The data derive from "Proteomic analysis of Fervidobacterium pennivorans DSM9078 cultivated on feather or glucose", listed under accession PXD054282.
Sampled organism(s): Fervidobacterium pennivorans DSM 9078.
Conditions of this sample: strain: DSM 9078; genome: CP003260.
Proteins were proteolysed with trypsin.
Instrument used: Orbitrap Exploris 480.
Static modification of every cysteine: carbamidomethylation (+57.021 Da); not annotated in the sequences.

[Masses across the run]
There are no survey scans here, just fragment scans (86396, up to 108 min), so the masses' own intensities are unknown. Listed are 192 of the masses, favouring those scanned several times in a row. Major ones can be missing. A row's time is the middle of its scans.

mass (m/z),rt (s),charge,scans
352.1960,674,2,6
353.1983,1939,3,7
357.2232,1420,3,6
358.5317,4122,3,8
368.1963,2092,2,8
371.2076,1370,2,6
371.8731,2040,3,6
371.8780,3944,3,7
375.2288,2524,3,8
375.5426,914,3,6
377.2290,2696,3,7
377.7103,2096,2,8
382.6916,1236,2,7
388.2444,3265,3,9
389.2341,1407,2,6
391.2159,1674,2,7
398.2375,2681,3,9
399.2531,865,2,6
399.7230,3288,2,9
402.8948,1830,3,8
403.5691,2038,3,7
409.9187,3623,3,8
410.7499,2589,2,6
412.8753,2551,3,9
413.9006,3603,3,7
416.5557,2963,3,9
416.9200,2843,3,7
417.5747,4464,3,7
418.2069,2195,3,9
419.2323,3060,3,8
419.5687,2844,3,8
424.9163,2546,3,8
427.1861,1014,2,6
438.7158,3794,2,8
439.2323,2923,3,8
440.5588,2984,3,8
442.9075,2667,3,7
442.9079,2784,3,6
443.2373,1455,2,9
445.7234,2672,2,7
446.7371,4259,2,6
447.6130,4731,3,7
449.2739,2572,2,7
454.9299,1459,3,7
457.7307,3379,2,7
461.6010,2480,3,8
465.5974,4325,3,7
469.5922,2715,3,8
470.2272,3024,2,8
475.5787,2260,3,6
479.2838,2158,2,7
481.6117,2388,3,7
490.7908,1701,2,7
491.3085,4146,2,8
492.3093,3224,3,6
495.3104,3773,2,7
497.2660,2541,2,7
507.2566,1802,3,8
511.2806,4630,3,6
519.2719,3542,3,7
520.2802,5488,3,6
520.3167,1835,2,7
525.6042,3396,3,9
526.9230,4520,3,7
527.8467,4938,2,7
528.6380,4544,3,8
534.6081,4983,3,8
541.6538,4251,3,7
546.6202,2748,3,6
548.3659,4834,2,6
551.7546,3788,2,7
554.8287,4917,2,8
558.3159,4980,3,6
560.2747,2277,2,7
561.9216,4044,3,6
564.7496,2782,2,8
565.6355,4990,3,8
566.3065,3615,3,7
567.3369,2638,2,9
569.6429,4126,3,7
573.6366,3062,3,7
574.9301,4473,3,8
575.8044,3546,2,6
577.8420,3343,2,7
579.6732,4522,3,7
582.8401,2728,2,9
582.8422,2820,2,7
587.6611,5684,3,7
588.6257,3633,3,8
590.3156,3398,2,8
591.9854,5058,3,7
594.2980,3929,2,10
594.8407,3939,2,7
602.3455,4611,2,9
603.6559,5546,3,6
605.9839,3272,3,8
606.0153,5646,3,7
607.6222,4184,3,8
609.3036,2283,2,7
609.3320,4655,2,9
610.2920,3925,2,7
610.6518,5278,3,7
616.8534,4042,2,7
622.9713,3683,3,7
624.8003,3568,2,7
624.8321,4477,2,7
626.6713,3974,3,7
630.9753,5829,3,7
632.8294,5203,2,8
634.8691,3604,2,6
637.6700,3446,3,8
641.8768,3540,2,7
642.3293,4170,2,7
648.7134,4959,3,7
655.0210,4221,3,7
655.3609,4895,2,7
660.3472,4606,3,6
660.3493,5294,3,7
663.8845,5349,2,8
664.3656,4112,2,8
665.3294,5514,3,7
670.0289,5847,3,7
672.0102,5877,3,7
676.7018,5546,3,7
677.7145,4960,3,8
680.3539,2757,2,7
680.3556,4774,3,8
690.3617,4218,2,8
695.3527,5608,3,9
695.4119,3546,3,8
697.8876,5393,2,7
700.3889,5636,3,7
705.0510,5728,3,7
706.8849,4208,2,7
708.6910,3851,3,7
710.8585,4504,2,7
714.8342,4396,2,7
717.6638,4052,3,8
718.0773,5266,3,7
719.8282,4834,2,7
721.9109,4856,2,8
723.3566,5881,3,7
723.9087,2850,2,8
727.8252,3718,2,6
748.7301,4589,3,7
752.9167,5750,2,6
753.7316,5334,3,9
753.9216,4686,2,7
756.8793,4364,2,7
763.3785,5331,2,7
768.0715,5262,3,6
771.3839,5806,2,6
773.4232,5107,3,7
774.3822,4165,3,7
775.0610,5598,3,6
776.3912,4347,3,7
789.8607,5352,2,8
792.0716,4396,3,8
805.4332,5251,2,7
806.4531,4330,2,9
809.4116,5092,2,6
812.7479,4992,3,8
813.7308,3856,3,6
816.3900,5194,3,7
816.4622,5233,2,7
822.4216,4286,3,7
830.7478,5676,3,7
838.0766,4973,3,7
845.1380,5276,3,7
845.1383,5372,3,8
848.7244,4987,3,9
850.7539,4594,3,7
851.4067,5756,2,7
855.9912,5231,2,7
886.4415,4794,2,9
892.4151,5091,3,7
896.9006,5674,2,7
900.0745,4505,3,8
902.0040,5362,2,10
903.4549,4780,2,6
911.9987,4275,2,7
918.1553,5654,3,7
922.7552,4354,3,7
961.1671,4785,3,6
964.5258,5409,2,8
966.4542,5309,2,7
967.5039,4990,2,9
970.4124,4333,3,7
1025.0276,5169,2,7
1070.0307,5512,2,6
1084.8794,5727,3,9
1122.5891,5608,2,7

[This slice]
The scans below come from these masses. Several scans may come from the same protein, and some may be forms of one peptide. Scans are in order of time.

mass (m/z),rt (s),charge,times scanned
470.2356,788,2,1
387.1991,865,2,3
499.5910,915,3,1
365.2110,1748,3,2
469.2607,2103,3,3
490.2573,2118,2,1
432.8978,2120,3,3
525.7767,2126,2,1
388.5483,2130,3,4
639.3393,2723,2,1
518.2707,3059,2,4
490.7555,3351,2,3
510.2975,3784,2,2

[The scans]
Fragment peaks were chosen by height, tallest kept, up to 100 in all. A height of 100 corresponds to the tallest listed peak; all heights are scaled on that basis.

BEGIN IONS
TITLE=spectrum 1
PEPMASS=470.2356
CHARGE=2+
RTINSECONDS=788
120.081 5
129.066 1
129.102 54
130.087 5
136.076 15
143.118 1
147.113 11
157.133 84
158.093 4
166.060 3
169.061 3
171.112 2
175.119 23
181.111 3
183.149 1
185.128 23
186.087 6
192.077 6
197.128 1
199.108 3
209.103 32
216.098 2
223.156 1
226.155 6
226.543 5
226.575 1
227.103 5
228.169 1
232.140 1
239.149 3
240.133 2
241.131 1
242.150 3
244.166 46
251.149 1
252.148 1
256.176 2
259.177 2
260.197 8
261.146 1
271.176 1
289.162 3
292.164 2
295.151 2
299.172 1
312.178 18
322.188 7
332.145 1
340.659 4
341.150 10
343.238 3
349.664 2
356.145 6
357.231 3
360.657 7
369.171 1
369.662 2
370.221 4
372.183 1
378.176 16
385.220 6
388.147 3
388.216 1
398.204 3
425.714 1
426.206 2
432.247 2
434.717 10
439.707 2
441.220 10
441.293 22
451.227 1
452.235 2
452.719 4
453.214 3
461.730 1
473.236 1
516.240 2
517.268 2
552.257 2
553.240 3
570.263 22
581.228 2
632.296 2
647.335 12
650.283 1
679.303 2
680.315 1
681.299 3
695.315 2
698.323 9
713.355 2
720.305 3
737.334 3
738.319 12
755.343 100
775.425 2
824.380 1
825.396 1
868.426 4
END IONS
Annotated peaks: 143.118 = LG-CO internal, 157.133 = a2, 158.093 = y1-NH3, 171.112 = LG internal, 175.119 = y1, 185.128 = b2, 186.087 = GQ internal, 242.150 = b3, 295.151 = y2-NH3, 299.172 = LGQ internal, 312.178 = y2, 340.659 = y5-H2O++, 341.150 = y5-NH3++, 349.664 = y5++, 369.171 = y6-H2O++, 369.662 = y6-NH3++, 378.176 = y6++, 425.714 = y7-H2O++, 426.206 = y7-NH3++, 434.717 = y7++, 441.220 = y3, 552.257 = y4-H2O, 553.240 = y4-NH3, 570.263 = y4, 680.315 = y5-H2O, 681.299 = y5-NH3, 698.323 = y5, 737.334 = y6-H2O, 738.319 = y6-NH3, 755.343 = y6, 868.426 = y7
Sequence: ALGQEEHR, 99%
Protein: Protein-export membrane protein SecF (secF, H9UE73)

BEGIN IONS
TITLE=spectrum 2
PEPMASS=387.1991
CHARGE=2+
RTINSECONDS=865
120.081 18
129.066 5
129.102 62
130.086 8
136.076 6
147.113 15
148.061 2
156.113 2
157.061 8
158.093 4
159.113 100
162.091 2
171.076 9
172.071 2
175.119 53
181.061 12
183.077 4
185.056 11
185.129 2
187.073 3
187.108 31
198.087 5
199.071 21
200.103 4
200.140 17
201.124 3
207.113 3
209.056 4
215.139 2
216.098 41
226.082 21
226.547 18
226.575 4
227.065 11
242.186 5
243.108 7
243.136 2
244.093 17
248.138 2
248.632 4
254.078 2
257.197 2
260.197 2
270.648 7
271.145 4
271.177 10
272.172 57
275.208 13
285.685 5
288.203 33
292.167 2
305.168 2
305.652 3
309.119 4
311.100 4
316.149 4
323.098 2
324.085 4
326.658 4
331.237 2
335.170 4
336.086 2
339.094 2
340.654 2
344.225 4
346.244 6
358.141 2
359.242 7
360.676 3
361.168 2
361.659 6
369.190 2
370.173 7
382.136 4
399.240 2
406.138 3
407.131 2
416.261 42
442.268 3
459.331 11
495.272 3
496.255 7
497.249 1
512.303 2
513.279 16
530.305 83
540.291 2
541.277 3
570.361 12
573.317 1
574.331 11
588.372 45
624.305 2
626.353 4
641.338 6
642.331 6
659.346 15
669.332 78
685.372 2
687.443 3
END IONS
Annotated peaks: 158.093 = y1-NH3, 175.119 = y1, 216.098 = a2, 226.082 = b2-H2O, 227.065 = b2-NH3, 243.108 = NGA internal, 244.093 = b2, 271.177 = y2-NH3, 288.203 = y2, 358.141 = b3, 359.242 = y3, 399.240 = y4-NH3, 416.261 = y4, 513.279 = y5-NH3, 530.305 = y5, 641.338 = y6-H2O, 659.346 = y6
Sequence: NENGALR, 99%
Protein: Protein-export membrane protein SecF (secF, H9UE73)

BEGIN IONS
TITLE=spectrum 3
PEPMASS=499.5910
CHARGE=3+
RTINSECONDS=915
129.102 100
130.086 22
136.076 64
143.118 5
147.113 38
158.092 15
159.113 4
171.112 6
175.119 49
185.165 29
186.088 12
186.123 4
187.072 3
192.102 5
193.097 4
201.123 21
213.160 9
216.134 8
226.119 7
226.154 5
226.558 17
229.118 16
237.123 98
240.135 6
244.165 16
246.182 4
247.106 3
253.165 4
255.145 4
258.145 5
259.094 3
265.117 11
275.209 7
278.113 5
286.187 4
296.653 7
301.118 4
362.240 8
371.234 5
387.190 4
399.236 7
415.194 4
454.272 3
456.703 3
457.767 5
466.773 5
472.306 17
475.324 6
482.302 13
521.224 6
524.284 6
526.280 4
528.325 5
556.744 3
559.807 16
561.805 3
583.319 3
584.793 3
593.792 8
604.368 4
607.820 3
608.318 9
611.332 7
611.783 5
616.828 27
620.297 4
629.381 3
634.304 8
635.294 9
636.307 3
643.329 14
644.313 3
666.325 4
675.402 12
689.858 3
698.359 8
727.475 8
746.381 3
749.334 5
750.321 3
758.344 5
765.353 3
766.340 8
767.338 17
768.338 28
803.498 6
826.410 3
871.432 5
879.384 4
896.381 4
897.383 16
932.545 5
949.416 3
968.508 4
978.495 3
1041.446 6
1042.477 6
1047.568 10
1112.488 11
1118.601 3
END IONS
Annotated peaks: 129.102 = y1-H2O, 130.086 = y1-NH3, 136.076 = imm Y, 147.113 = y1, 237.123 = a2, 247.106 = b2-H2O, 265.117 = b2, 275.209 = y2, 362.240 = y3, 457.767 = y8-H2O++, 466.773 = y8++, 475.324 = y4, 524.284 = y9++, 559.807 = y10++, 604.368 = y5, 607.820 = y11-H2O++, 608.318 = y11-NH3++, 611.783 = b11++, 616.828 = y11++, 675.402 = y6, 698.359 = y12++, 803.498 = y7, 932.545 = y8, 1047.568 = y9, 1118.601 = y10
Sequence: TYNADEKAEISKK, 99%
Protein: Protein-export membrane protein SecF (secF, H9UE73)
Probably mixed in: YYRHEYEAHVK, charge 3, m/z 498.91; its peaks: 246.182 = y2, 583.319 = y5, 620.297 = b4, 746.381 = y6, 749.334 = b5, 1041.446 = b7

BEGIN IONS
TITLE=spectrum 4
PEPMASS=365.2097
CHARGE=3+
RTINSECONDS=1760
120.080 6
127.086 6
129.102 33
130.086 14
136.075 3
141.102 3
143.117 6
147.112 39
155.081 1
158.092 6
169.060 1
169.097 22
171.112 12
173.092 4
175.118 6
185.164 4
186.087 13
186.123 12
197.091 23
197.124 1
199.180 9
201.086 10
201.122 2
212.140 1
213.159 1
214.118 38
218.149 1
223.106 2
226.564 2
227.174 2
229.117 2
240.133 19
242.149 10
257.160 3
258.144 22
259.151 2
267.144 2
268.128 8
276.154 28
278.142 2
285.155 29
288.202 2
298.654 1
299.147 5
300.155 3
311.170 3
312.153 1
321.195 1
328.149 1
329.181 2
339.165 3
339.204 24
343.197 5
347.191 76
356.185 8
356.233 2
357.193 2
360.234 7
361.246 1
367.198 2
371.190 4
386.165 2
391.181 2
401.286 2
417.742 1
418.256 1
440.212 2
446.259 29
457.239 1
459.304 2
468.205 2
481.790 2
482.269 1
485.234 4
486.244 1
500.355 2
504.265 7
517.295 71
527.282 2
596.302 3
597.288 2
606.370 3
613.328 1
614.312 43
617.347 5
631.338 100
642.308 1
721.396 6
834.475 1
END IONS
Annotated peaks: 120.080 = imm F, 158.092 = y1-NH3, 175.118 = y1, 360.234 = y3, 417.742 = y7++, 459.304 = y4, 481.790 = y8++, 606.370 = y5, 721.396 = y6, 834.475 = y7
Sequence: MKIDFVGKR, 90%
Protein: Protein-export membrane protein SecF (secF, H9UE73)

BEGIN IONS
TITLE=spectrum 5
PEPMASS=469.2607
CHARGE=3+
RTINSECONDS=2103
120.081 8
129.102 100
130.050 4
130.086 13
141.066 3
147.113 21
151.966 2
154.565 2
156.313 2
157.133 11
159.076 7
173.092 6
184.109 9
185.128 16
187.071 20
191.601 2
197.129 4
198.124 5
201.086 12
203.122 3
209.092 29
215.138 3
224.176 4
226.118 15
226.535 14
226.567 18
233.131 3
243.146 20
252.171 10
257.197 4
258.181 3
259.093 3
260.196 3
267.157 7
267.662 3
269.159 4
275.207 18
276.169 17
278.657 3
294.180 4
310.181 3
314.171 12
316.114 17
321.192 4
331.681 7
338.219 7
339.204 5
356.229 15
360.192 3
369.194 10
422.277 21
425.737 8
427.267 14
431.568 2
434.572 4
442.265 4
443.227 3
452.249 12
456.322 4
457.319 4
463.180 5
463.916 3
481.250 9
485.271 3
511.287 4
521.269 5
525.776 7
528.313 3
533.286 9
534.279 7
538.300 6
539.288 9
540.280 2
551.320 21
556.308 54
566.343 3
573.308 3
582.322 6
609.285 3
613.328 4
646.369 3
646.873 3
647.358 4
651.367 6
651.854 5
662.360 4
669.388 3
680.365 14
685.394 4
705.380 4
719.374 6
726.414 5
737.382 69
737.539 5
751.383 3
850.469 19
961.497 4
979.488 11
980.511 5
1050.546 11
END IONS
Annotated peaks: 120.081 = imm F, 129.102 = y1-H2O, 130.086 = y1-NH3, 147.113 = y1, 157.133 = IA-CO internal, 159.076 = GE-CO internal, 173.092 = AE-CO internal, 185.128 = IA internal, 187.071 = GE internal, 201.086 = AE internal, 226.118 = b2-NH3, 243.146 = b2, 257.197 = y2-H2O, 258.181 = y2-NH3, 259.093 = EE internal, 267.157 = y4-H2O++, 275.207 = y2, 276.169 = FK internal, 278.657 = b5++, 314.171 = IAE internal, 316.114 = GEE internal, 331.681 = y5-H2O++, 338.219 = b3-H2O, 339.204 = b3-NH3, 356.229 = b3, 360.192 = y6-H2O++, 369.194 = y6++, 422.277 = y3, 425.737 = y7++, 427.267 = b4, 442.265 = KIAE internal, 463.180 = GEEF internal, 481.250 = y8-H2O++, 525.776 = y9++, 528.313 = a5, 538.300 = b5-H2O, 539.288 = b5-NH3, 551.320 = y4, 556.308 = b5, 573.308 = y10-H2O++, 582.322 = y10++, 646.369 = y11++, 646.873 = y11++ isotope, 662.360 = y5-H2O, 669.388 = b6, 680.365 = y5, 719.374 = y6-H2O, 726.414 = b7, 737.382 = y6, 850.469 = y7, 961.497 = y8-H2O, 1050.546 = y9
Sequence: NKIAELGEEFKK, 99%
Protein: Protein-export membrane protein SecF (secF, H9UE73)

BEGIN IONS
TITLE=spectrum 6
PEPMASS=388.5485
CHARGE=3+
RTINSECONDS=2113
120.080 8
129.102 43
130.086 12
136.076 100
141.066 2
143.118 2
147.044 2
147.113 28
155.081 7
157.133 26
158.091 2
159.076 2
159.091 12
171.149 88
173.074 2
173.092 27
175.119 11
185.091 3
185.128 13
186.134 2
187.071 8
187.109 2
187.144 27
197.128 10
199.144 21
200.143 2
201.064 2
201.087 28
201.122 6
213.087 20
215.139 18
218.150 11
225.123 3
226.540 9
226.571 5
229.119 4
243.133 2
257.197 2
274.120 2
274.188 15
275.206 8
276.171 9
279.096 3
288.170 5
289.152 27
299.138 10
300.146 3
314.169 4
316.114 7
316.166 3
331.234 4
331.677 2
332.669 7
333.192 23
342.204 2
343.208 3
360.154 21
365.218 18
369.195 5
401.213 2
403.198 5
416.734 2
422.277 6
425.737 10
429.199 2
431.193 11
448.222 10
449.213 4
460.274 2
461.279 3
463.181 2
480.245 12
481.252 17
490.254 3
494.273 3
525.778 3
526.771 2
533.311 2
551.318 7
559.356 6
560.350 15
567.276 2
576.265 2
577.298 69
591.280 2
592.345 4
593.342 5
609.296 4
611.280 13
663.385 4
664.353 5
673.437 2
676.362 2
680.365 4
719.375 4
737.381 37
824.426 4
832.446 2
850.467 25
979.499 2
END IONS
Relative to scan 5, this peptide measures about 242.14 Da lighter. Recurring here: that scan's y3, y4, y5, y6, y6++, y7, y7++ and y9++. Shifted by that mass: scan 5's b4 to 185.128 (b2 here), b5 to 314.169 (b3 here).
Annotated peaks: 120.080 = imm F, 129.102 = y1-H2O, 130.086 = y1-NH3, 147.113 = y1, 157.133 = a2, 185.128 = b2, 257.197 = y2-H2O, 275.206 = y2, 314.169 = b3, 316.114 = GEE internal, 331.677 = y5-H2O++, 369.195 = y6++, 416.734 = y7-H2O++, 422.277 = y3, 425.737 = y7++, 429.199 = ELGE internal, 463.181 = GEEF internal, 481.252 = y8-H2O++, 490.254 = y8++, 525.778 = y9++, 533.311 = y4-H2O, 551.318 = y4, 680.365 = y5, 719.375 = y6-H2O, 737.381 = y6, 832.446 = y7-H2O, 850.467 = y7, 979.499 = y8
Sequence: IAELGEEFKK, 99%
Protein: Protein-export membrane protein SecF (secF, H9UE73)

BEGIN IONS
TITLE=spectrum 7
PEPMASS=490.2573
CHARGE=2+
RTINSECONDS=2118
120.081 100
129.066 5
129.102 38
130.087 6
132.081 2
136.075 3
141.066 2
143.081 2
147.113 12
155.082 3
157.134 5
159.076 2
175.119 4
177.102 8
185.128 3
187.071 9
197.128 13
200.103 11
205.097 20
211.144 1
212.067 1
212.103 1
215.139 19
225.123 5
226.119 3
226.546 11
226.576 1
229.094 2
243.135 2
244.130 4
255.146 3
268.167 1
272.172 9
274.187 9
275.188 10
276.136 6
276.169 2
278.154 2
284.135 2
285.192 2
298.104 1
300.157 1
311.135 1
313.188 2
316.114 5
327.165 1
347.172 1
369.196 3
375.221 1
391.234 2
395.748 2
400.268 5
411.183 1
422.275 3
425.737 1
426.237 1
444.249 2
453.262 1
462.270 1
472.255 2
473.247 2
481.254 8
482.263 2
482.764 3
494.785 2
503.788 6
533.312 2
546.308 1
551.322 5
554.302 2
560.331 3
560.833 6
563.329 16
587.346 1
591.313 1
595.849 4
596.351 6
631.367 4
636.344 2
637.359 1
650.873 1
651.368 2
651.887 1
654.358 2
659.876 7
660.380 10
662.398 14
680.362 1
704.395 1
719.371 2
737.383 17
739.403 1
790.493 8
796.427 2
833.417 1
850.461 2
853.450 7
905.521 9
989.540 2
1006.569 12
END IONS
Compared with scan 6, the neutral mass is about 184.12 Da lighter. Shared peaks include scan 6's y1, y3, y4, y5, y6, y6++, y7 and y7++.
Annotated peaks: 120.081 = imm F, 129.102 = y1-H2O, 130.087 = y1-NH3, 147.113 = y1, 215.139 = a2, 225.123 = b2-H2O, 243.135 = b2, 298.104 = GEE-H2O internal, 300.157 = b3, 316.114 = GEE internal, 369.196 = y6++, 411.183 = b4-H2O, 422.275 = y3, 425.737 = y7++, 426.237 = y7++ isotope, 481.254 = parent-H2O++, 533.312 = y4-H2O, 551.322 = y4, 680.362 = y5, 719.371 = y6-H2O, 737.383 = y6, 833.417 = b7, 850.461 = y7
Sequence: ELGEEFKK, 85%; or anything else, 15%
Protein: Protein-export membrane protein SecF (secF, H9UE73)

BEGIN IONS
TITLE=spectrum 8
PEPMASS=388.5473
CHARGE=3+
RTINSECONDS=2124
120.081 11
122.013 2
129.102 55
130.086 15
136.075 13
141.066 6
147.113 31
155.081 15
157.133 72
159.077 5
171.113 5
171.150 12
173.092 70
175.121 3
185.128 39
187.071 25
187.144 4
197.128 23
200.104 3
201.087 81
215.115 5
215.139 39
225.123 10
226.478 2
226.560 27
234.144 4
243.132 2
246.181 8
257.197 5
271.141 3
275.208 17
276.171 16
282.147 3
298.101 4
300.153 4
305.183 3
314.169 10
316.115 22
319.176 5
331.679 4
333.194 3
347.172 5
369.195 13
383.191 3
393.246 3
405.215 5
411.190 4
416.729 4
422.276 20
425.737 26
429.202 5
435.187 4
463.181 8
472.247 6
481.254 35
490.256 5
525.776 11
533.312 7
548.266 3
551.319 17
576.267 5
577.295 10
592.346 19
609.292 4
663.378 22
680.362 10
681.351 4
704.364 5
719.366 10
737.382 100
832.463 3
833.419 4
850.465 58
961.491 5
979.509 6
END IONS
Same precursor as scan 6 and at about the same time. Recurring here: that scan's y5, y6, y6++, y7, y7++, y8, y8++ and y9++.
Annotated peaks: 120.081 = imm F, 129.102 = y1-H2O, 130.086 = y1-NH3, 147.113 = y1, 157.133 = a2, 159.077 = GE-CO internal, 171.113 = LG internal, 173.092 = AE-CO internal, 185.128 = b2, 187.071 = GE internal, 201.087 = AE internal, 215.139 = EL-CO internal, 225.123 = EL-H2O internal, 243.132 = EL internal, 257.197 = y2-H2O, 275.208 = y2, 276.171 = FK internal, 282.147 = ELG-H2O internal, 298.101 = GEE-H2O internal, 300.153 = ELG internal, 314.169 = b3, 316.115 = GEE internal, 331.679 = y5-H2O++, 369.195 = y6++, 405.215 = EFK internal, 416.729 = y7-H2O++, 422.276 = y3, 425.737 = y7++, 463.181 = GEEF internal, 481.254 = y8-H2O++, 490.256 = y8++, 525.776 = y9++, 533.312 = y4-H2O, 551.319 = y4, 680.362 = y5, 719.366 = y6-H2O, 737.382 = y6, 832.463 = y7-H2O, 850.465 = y7, 961.491 = y8-H2O, 979.509 = y8
Sequence: IAELGEEFKK, 99%
Protein: Protein-export membrane protein SecF (secF, H9UE73)

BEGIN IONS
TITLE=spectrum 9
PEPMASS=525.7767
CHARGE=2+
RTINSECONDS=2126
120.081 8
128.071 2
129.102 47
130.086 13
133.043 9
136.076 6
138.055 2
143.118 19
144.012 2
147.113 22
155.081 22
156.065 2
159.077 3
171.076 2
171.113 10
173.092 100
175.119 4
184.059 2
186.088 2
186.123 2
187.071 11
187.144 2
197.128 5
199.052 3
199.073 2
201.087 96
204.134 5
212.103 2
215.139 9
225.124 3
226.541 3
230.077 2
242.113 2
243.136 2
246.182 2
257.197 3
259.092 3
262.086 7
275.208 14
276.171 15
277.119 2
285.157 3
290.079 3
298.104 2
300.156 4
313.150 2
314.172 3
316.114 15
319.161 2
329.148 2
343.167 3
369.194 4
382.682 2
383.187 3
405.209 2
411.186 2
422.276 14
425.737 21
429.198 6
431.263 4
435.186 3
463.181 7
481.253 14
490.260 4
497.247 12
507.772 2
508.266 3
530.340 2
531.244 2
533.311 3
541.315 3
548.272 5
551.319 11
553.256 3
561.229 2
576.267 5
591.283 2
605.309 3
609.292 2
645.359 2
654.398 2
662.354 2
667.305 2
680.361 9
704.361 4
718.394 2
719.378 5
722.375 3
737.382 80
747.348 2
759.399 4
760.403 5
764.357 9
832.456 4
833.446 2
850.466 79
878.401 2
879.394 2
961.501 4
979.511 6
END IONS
Against scan 7, this peptide measures about 71.04 Da heavier. Shared peaks include that scan's y1, y3, y4, y5, y6, y6++, y7 and y7++. Moved by the same mass: scan 7's b2 to 314.172 (b3 here).
Annotated peaks: 120.081 = imm F, 129.102 = y1-H2O, 130.086 = y1-NH3, 143.118 = LG-CO internal, 147.113 = y1, 159.077 = GE-CO internal, 171.113 = LG internal, 173.092 = a2, 187.071 = GE internal, 201.087 = b2, 257.197 = y2-H2O, 259.092 = EE internal, 275.208 = y2, 276.171 = FK internal, 277.119 = EF internal, 298.104 = GEE-H2O internal, 300.156 = ELG internal, 314.172 = b3, 316.114 = GEE internal, 369.194 = y6++, 422.276 = y3, 425.737 = y7++, 429.198 = ELGE internal, 463.181 = GEEF internal, 481.253 = y8-H2O++, 490.260 = y8++, 533.311 = y4-H2O, 551.319 = y4, 662.354 = y5-H2O, 680.361 = y5, 719.378 = y6-H2O, 737.382 = y6, 832.456 = y7-H2O, 833.446 = y7-NH3, 850.466 = y7, 961.501 = y8-H2O, 979.511 = y8
Sequence: AELGEEFKK, 99%
Protein: Protein-export membrane protein SecF (secF, H9UE73)

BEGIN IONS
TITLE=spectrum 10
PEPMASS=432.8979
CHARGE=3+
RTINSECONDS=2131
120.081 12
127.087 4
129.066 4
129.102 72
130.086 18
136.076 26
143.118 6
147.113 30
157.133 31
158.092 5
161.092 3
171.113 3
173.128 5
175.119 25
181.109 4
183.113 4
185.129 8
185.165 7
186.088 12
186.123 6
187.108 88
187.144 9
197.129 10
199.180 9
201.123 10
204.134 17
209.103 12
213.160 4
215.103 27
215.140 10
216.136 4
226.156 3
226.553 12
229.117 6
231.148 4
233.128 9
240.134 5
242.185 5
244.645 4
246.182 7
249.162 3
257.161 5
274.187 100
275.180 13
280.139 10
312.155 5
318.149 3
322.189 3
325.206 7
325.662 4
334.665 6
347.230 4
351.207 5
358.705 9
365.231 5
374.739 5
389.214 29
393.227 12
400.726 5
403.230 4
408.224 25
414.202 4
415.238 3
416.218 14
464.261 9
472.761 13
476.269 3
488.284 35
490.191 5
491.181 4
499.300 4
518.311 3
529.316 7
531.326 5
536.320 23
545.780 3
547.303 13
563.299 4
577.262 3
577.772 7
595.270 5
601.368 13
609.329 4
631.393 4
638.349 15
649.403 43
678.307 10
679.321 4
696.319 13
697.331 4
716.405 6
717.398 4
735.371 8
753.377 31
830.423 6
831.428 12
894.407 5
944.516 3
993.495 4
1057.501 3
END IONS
Annotated peaks: 136.076 = imm Y, 158.092 = y1-NH3, 161.092 = a2, 175.119 = y1, 244.645 = y4++, 257.161 = y2-NH3, 274.187 = y2, 389.214 = y3, 414.202 = b4-H2O, 488.284 = y4, 577.262 = b5-H2O, 595.270 = b5, 601.368 = y5, 678.307 = b6-H2O, 696.319 = b6
Sequence: TSKDYTIVDVR, 99%
Protein: Protein-export membrane protein SecF (secF, H9UE73)

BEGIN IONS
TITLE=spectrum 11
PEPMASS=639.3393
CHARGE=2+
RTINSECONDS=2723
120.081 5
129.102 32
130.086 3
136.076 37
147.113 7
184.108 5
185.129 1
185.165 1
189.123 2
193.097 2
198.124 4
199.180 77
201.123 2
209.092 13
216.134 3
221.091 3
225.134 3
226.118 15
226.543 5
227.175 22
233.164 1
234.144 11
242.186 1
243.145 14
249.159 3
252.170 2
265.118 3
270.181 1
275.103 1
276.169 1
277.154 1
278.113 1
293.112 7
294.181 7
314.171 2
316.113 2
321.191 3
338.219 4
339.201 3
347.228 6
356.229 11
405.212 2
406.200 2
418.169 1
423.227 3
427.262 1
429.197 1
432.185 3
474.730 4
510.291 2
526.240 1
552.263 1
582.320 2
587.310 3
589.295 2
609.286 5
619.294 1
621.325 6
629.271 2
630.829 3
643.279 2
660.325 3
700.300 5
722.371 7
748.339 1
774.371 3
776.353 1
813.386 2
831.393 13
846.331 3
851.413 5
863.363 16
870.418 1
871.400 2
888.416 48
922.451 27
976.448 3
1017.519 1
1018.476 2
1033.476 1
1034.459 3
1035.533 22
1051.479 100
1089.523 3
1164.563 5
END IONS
Compared with scan 5, the neutral mass is about 128.10 Da lighter. The peaks in common include that scan's b2, b3, b4 and y1. Shifted by that mass: that scan's y3 to 294.181 (y2 here), y4 to 423.227 (y3 here), y5 to 552.263 (y4 here), y6 to 609.286 (y5 here), y7 to 722.371 (y6 here).
Annotated peaks: 120.081 = imm F, 129.102 = y1-H2O, 130.086 = y1-NH3, 147.113 = y1, 225.134 = b2-H2O, 226.118 = b2-NH3, 243.145 = b2, 276.169 = y2-H2O, 277.154 = y2-NH3, 294.181 = y2, 314.171 = IAE internal, 316.113 = GEE internal, 338.219 = b3-H2O, 339.201 = b3-NH3, 356.229 = b3, 405.212 = y3-H2O, 406.200 = y3-NH3, 423.227 = y3, 427.262 = b4, 429.197 = ELGE internal, 552.263 = y4, 582.320 = y10++, 609.286 = y5, 630.829 = parent-NH3++, 722.371 = y6, 851.413 = y7, 922.451 = y8, 1017.519 = y9-H2O, 1035.533 = y9
Sequence: NKIAELGEEFK, 99%
Protein: Protein-export membrane protein SecF (secF, H9UE73)

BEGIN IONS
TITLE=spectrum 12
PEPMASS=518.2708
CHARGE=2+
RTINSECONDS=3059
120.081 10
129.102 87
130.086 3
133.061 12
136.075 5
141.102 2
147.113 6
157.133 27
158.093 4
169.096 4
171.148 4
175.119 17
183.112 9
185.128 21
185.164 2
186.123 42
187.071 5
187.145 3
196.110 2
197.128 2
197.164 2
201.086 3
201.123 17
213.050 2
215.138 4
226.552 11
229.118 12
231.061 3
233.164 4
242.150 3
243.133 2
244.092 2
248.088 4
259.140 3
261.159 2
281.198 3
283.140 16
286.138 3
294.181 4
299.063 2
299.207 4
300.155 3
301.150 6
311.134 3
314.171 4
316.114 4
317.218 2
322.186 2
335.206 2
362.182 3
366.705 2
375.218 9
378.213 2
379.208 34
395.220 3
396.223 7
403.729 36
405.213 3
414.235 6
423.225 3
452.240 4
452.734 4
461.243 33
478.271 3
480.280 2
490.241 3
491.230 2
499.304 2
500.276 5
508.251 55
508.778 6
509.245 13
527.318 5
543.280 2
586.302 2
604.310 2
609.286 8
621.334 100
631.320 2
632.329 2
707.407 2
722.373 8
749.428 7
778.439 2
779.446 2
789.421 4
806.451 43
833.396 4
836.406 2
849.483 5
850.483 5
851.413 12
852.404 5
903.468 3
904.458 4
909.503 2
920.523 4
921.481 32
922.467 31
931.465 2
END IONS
Against scan 8, the neutral mass is about 128.09 Da lighter. Shared peaks include scan 8's b2, b3 and y1. Moved by the same mass: that scan's y3 to 294.181 (y2 here), y4 to 423.225 (y3 here), y6 to 609.286 (y5 here), y7 to 722.373 (y6 here), y8 to 851.413 (y7 here).
Annotated peaks: 120.081 = imm F, 129.102 = y1-H2O, 130.086 = y1-NH3, 147.113 = y1, 157.133 = a2, 185.128 = b2, 294.181 = y2, 314.171 = b3, 405.213 = y3-H2O, 423.225 = y3, 609.286 = y5, 722.373 = y6, 833.396 = y7-H2O, 851.413 = y7
Sequence: IAELGEEFK, 99%
Protein: Protein-export membrane protein SecF (secF, H9UE73)
Probably mixed in: IAAANLYGIK, charge 2, m/z 517.31; its peaks: 317.218 = y3, 480.280 = y4, 707.407 = y6, 849.483 = y8, 920.523 = y9

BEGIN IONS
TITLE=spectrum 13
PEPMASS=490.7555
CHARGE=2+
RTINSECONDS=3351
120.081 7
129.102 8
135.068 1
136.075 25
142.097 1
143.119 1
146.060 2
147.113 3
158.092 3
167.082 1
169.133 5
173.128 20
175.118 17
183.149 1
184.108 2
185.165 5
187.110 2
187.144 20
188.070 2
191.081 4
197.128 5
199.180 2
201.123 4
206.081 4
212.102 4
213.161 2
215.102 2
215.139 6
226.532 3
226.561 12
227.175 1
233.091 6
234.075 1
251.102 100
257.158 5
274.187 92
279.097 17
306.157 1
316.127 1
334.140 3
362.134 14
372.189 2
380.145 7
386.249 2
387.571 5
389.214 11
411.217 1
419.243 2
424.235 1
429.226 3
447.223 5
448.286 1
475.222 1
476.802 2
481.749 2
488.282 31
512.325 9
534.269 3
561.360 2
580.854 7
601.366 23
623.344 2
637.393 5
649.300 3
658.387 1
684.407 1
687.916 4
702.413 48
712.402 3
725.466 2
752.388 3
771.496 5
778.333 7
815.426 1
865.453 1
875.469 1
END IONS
Compared with scan 10, this peptide measures about 316.18 Da lighter. Shared peaks include scan 10's y1, y2, y3, y4 and y5. Shifted by that mass: scan 10's b5 to 279.097 (b2 here), b6 to 380.145 (b3 here).
Annotated peaks: 136.075 = imm Y, 158.092 = y1-NH3, 175.118 = y1, 185.165 = IV-CO internal, 187.144 = TI-CO internal, 197.128 = TI-H2O internal, 213.161 = IV internal, 215.102 = VD internal, 215.139 = TI internal, 251.102 = a2, 257.158 = y2-NH3, 274.187 = y2, 279.097 = b2, 362.134 = b3-H2O, 372.189 = y3-NH3, 380.145 = b3, 389.214 = y3, 424.235 = y7-H2O++, 475.222 = b4-H2O, 481.749 = parent-H2O++, 488.282 = y4, 601.366 = y5, 684.407 = y6-H2O, 702.413 = y6
Sequence: DYTIVDVR, 99%
Protein: Protein-export membrane protein SecF (secF, H9UE73)

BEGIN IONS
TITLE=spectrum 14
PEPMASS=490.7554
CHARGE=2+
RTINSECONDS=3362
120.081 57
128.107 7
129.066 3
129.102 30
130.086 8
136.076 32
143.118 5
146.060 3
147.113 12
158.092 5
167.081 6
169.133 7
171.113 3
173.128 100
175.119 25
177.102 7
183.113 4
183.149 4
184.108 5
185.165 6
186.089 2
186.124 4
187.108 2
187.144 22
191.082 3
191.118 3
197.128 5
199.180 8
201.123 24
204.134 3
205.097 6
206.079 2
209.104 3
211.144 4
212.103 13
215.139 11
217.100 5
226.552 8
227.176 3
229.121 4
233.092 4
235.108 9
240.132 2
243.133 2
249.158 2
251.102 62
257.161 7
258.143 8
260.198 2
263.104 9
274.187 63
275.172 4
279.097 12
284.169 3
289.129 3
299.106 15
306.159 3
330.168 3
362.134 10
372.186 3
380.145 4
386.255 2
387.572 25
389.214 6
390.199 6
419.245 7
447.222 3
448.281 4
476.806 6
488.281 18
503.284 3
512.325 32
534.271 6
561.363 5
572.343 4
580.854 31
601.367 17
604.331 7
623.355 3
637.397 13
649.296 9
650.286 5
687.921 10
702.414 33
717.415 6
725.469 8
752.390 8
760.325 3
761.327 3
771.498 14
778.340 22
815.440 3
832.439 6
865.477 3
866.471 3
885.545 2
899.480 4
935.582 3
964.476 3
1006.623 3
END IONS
The same precursor as scan 13 and at about the same time. Shared peaks include scan 13's b2, b3, y1, y2, y3, y4, y5 and y6.
Annotated peaks: 136.076 = imm Y, 158.092 = y1-NH3, 175.119 = y1, 251.102 = a2, 257.161 = y2-NH3, 274.187 = y2, 279.097 = b2, 362.134 = b3-H2O, 372.186 = y3-NH3, 380.145 = b3, 389.214 = y3, 488.281 = y4, 601.367 = y5, 702.414 = y6, 865.477 = y7
Sequence: DYTIVDVR, 99%
Protein: Protein-export membrane protein SecF (secF, H9UE73)

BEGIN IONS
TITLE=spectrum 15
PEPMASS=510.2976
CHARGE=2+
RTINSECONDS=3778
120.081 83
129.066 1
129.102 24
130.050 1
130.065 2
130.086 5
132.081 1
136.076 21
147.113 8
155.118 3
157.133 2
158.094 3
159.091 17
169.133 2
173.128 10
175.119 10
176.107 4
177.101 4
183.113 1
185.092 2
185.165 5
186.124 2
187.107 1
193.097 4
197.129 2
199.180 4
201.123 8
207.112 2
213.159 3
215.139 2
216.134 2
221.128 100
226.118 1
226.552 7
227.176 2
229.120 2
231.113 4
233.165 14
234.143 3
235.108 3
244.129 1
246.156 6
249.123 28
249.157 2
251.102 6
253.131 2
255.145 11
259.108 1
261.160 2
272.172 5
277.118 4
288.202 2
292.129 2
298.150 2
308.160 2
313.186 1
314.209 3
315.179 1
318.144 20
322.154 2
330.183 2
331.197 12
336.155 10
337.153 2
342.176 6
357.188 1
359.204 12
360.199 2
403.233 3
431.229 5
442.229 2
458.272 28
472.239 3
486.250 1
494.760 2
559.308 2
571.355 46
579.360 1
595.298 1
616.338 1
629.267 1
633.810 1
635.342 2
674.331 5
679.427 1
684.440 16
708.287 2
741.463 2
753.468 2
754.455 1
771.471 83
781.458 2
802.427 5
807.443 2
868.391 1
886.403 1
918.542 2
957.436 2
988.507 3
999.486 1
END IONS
Annotated peaks: 120.081 = imm F, 158.094 = y1-NH3, 173.128 = SI-CO internal, 175.119 = y1, 183.113 = SI-H2O internal, 185.092 = SP internal, 185.165 = IV-CO internal, 187.107 = VS internal, 199.180 = II-CO internal, 201.123 = SI internal, 207.112 = FS-CO internal, 213.159 = IV internal, 221.128 = a2, 227.176 = II internal, 231.113 = b2-H2O, 235.108 = FS internal, 249.123 = b2, 255.145 = y2-NH3, 272.172 = y2, 308.160 = a3, 314.209 = SII internal, 318.144 = b3-H2O, 336.155 = b3, 342.176 = y3-NH3, 359.204 = y3, 431.229 = b4-H2O, 458.272 = y4, 571.355 = y5, 684.440 = y6, 753.468 = y7-H2O, 771.471 = y7, 918.542 = y8
Sequence: TFSIIVSPR, 99%
Protein: Protein-export membrane protein SecF (secF, H9UE73)
Probably mixed in: FIDYWKDVEPSK, charge 3, m/z 509.59; its peaks: 147.113 = y1, 234.143 = y2, 261.160 = b2, 331.197 = y3, 559.308 = y5, 674.331 = y6, 802.427 = y7, 988.507 = y8

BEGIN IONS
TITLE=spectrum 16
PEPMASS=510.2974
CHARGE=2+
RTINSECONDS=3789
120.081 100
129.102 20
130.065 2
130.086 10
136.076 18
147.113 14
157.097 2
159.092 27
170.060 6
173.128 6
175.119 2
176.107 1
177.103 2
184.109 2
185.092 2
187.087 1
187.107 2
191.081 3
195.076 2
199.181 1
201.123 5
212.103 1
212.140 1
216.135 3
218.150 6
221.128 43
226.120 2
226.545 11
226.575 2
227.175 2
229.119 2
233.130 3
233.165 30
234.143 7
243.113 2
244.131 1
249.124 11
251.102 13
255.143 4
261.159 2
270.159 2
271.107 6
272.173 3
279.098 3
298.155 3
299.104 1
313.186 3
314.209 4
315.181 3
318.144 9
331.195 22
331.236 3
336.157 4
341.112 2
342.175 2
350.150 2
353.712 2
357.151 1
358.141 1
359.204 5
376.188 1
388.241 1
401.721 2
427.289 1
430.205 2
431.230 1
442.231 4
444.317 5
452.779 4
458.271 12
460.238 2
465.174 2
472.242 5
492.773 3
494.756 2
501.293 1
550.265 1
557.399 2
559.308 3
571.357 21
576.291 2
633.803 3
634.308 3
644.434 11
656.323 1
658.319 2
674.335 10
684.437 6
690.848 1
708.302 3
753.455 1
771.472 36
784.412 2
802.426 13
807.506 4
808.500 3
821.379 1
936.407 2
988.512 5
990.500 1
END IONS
Same precursor as scan 15 and at about the same time. Shared peaks include that scan's b3, y1, y2, y3, y4, y5, y6 and y7.
Annotated peaks: 120.081 = imm F, 157.097 = SP-CO internal, 173.128 = SI-CO internal, 175.119 = y1, 185.092 = SP internal, 187.107 = VS internal, 199.181 = II-CO internal, 201.123 = SI internal, 221.128 = a2, 227.175 = II internal, 249.124 = b2, 255.143 = y2-NH3, 272.173 = y2, 314.209 = SII internal, 318.144 = b3-H2O, 336.157 = b3, 342.175 = y3-NH3, 359.204 = y3, 431.230 = b4-H2O, 458.271 = y4, 501.293 = parent-H2O++, 571.357 = y5, 684.437 = y6, 753.455 = y7-H2O, 771.472 = y7
Sequence: TFSIIVSPR, 99%
Protein: Protein-export membrane protein SecF (secF, H9UE73)
Probably mixed in: FIDYWKDVEPSK, charge 3, m/z 509.59; its peaks: 147.113 = y1, 234.143 = y2, 261.159 = b2, 331.195 = y3, 376.188 = b3, 460.238 = y4, 559.308 = y5, 674.335 = y6, 802.426 = y7, 988.512 = y8

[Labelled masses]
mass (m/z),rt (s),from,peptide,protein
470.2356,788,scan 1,ALGQEEHR,secF
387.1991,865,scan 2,NENGALR,secF
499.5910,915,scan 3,TYNADEKAEISKK,secF
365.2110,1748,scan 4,MKIDFVGKR,secF
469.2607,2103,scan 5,NKIAELGEEFKK,secF
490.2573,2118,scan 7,ELGEEFKK,secF
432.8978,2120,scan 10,TSKDYTIVDVR,secF
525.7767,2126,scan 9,AELGEEFKK,secF
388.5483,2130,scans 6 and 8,IAELGEEFKK,secF
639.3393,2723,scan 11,NKIAELGEEFK,secF
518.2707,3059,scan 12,IAELGEEFK,secF
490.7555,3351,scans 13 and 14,DYTIVDVR,secF
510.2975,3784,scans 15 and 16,TFSIIVSPR,secF

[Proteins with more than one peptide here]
- Scans 1, 2, 3, 4, 5, 6, 7, 8, 9, 10, 11, 12, 13, 14, 15 and 16: 13 peptides of Protein-export membrane protein SecF (secF, H9UE73). These scans cover residues 1-9, 48-70 and 78-114 of its 298 residues.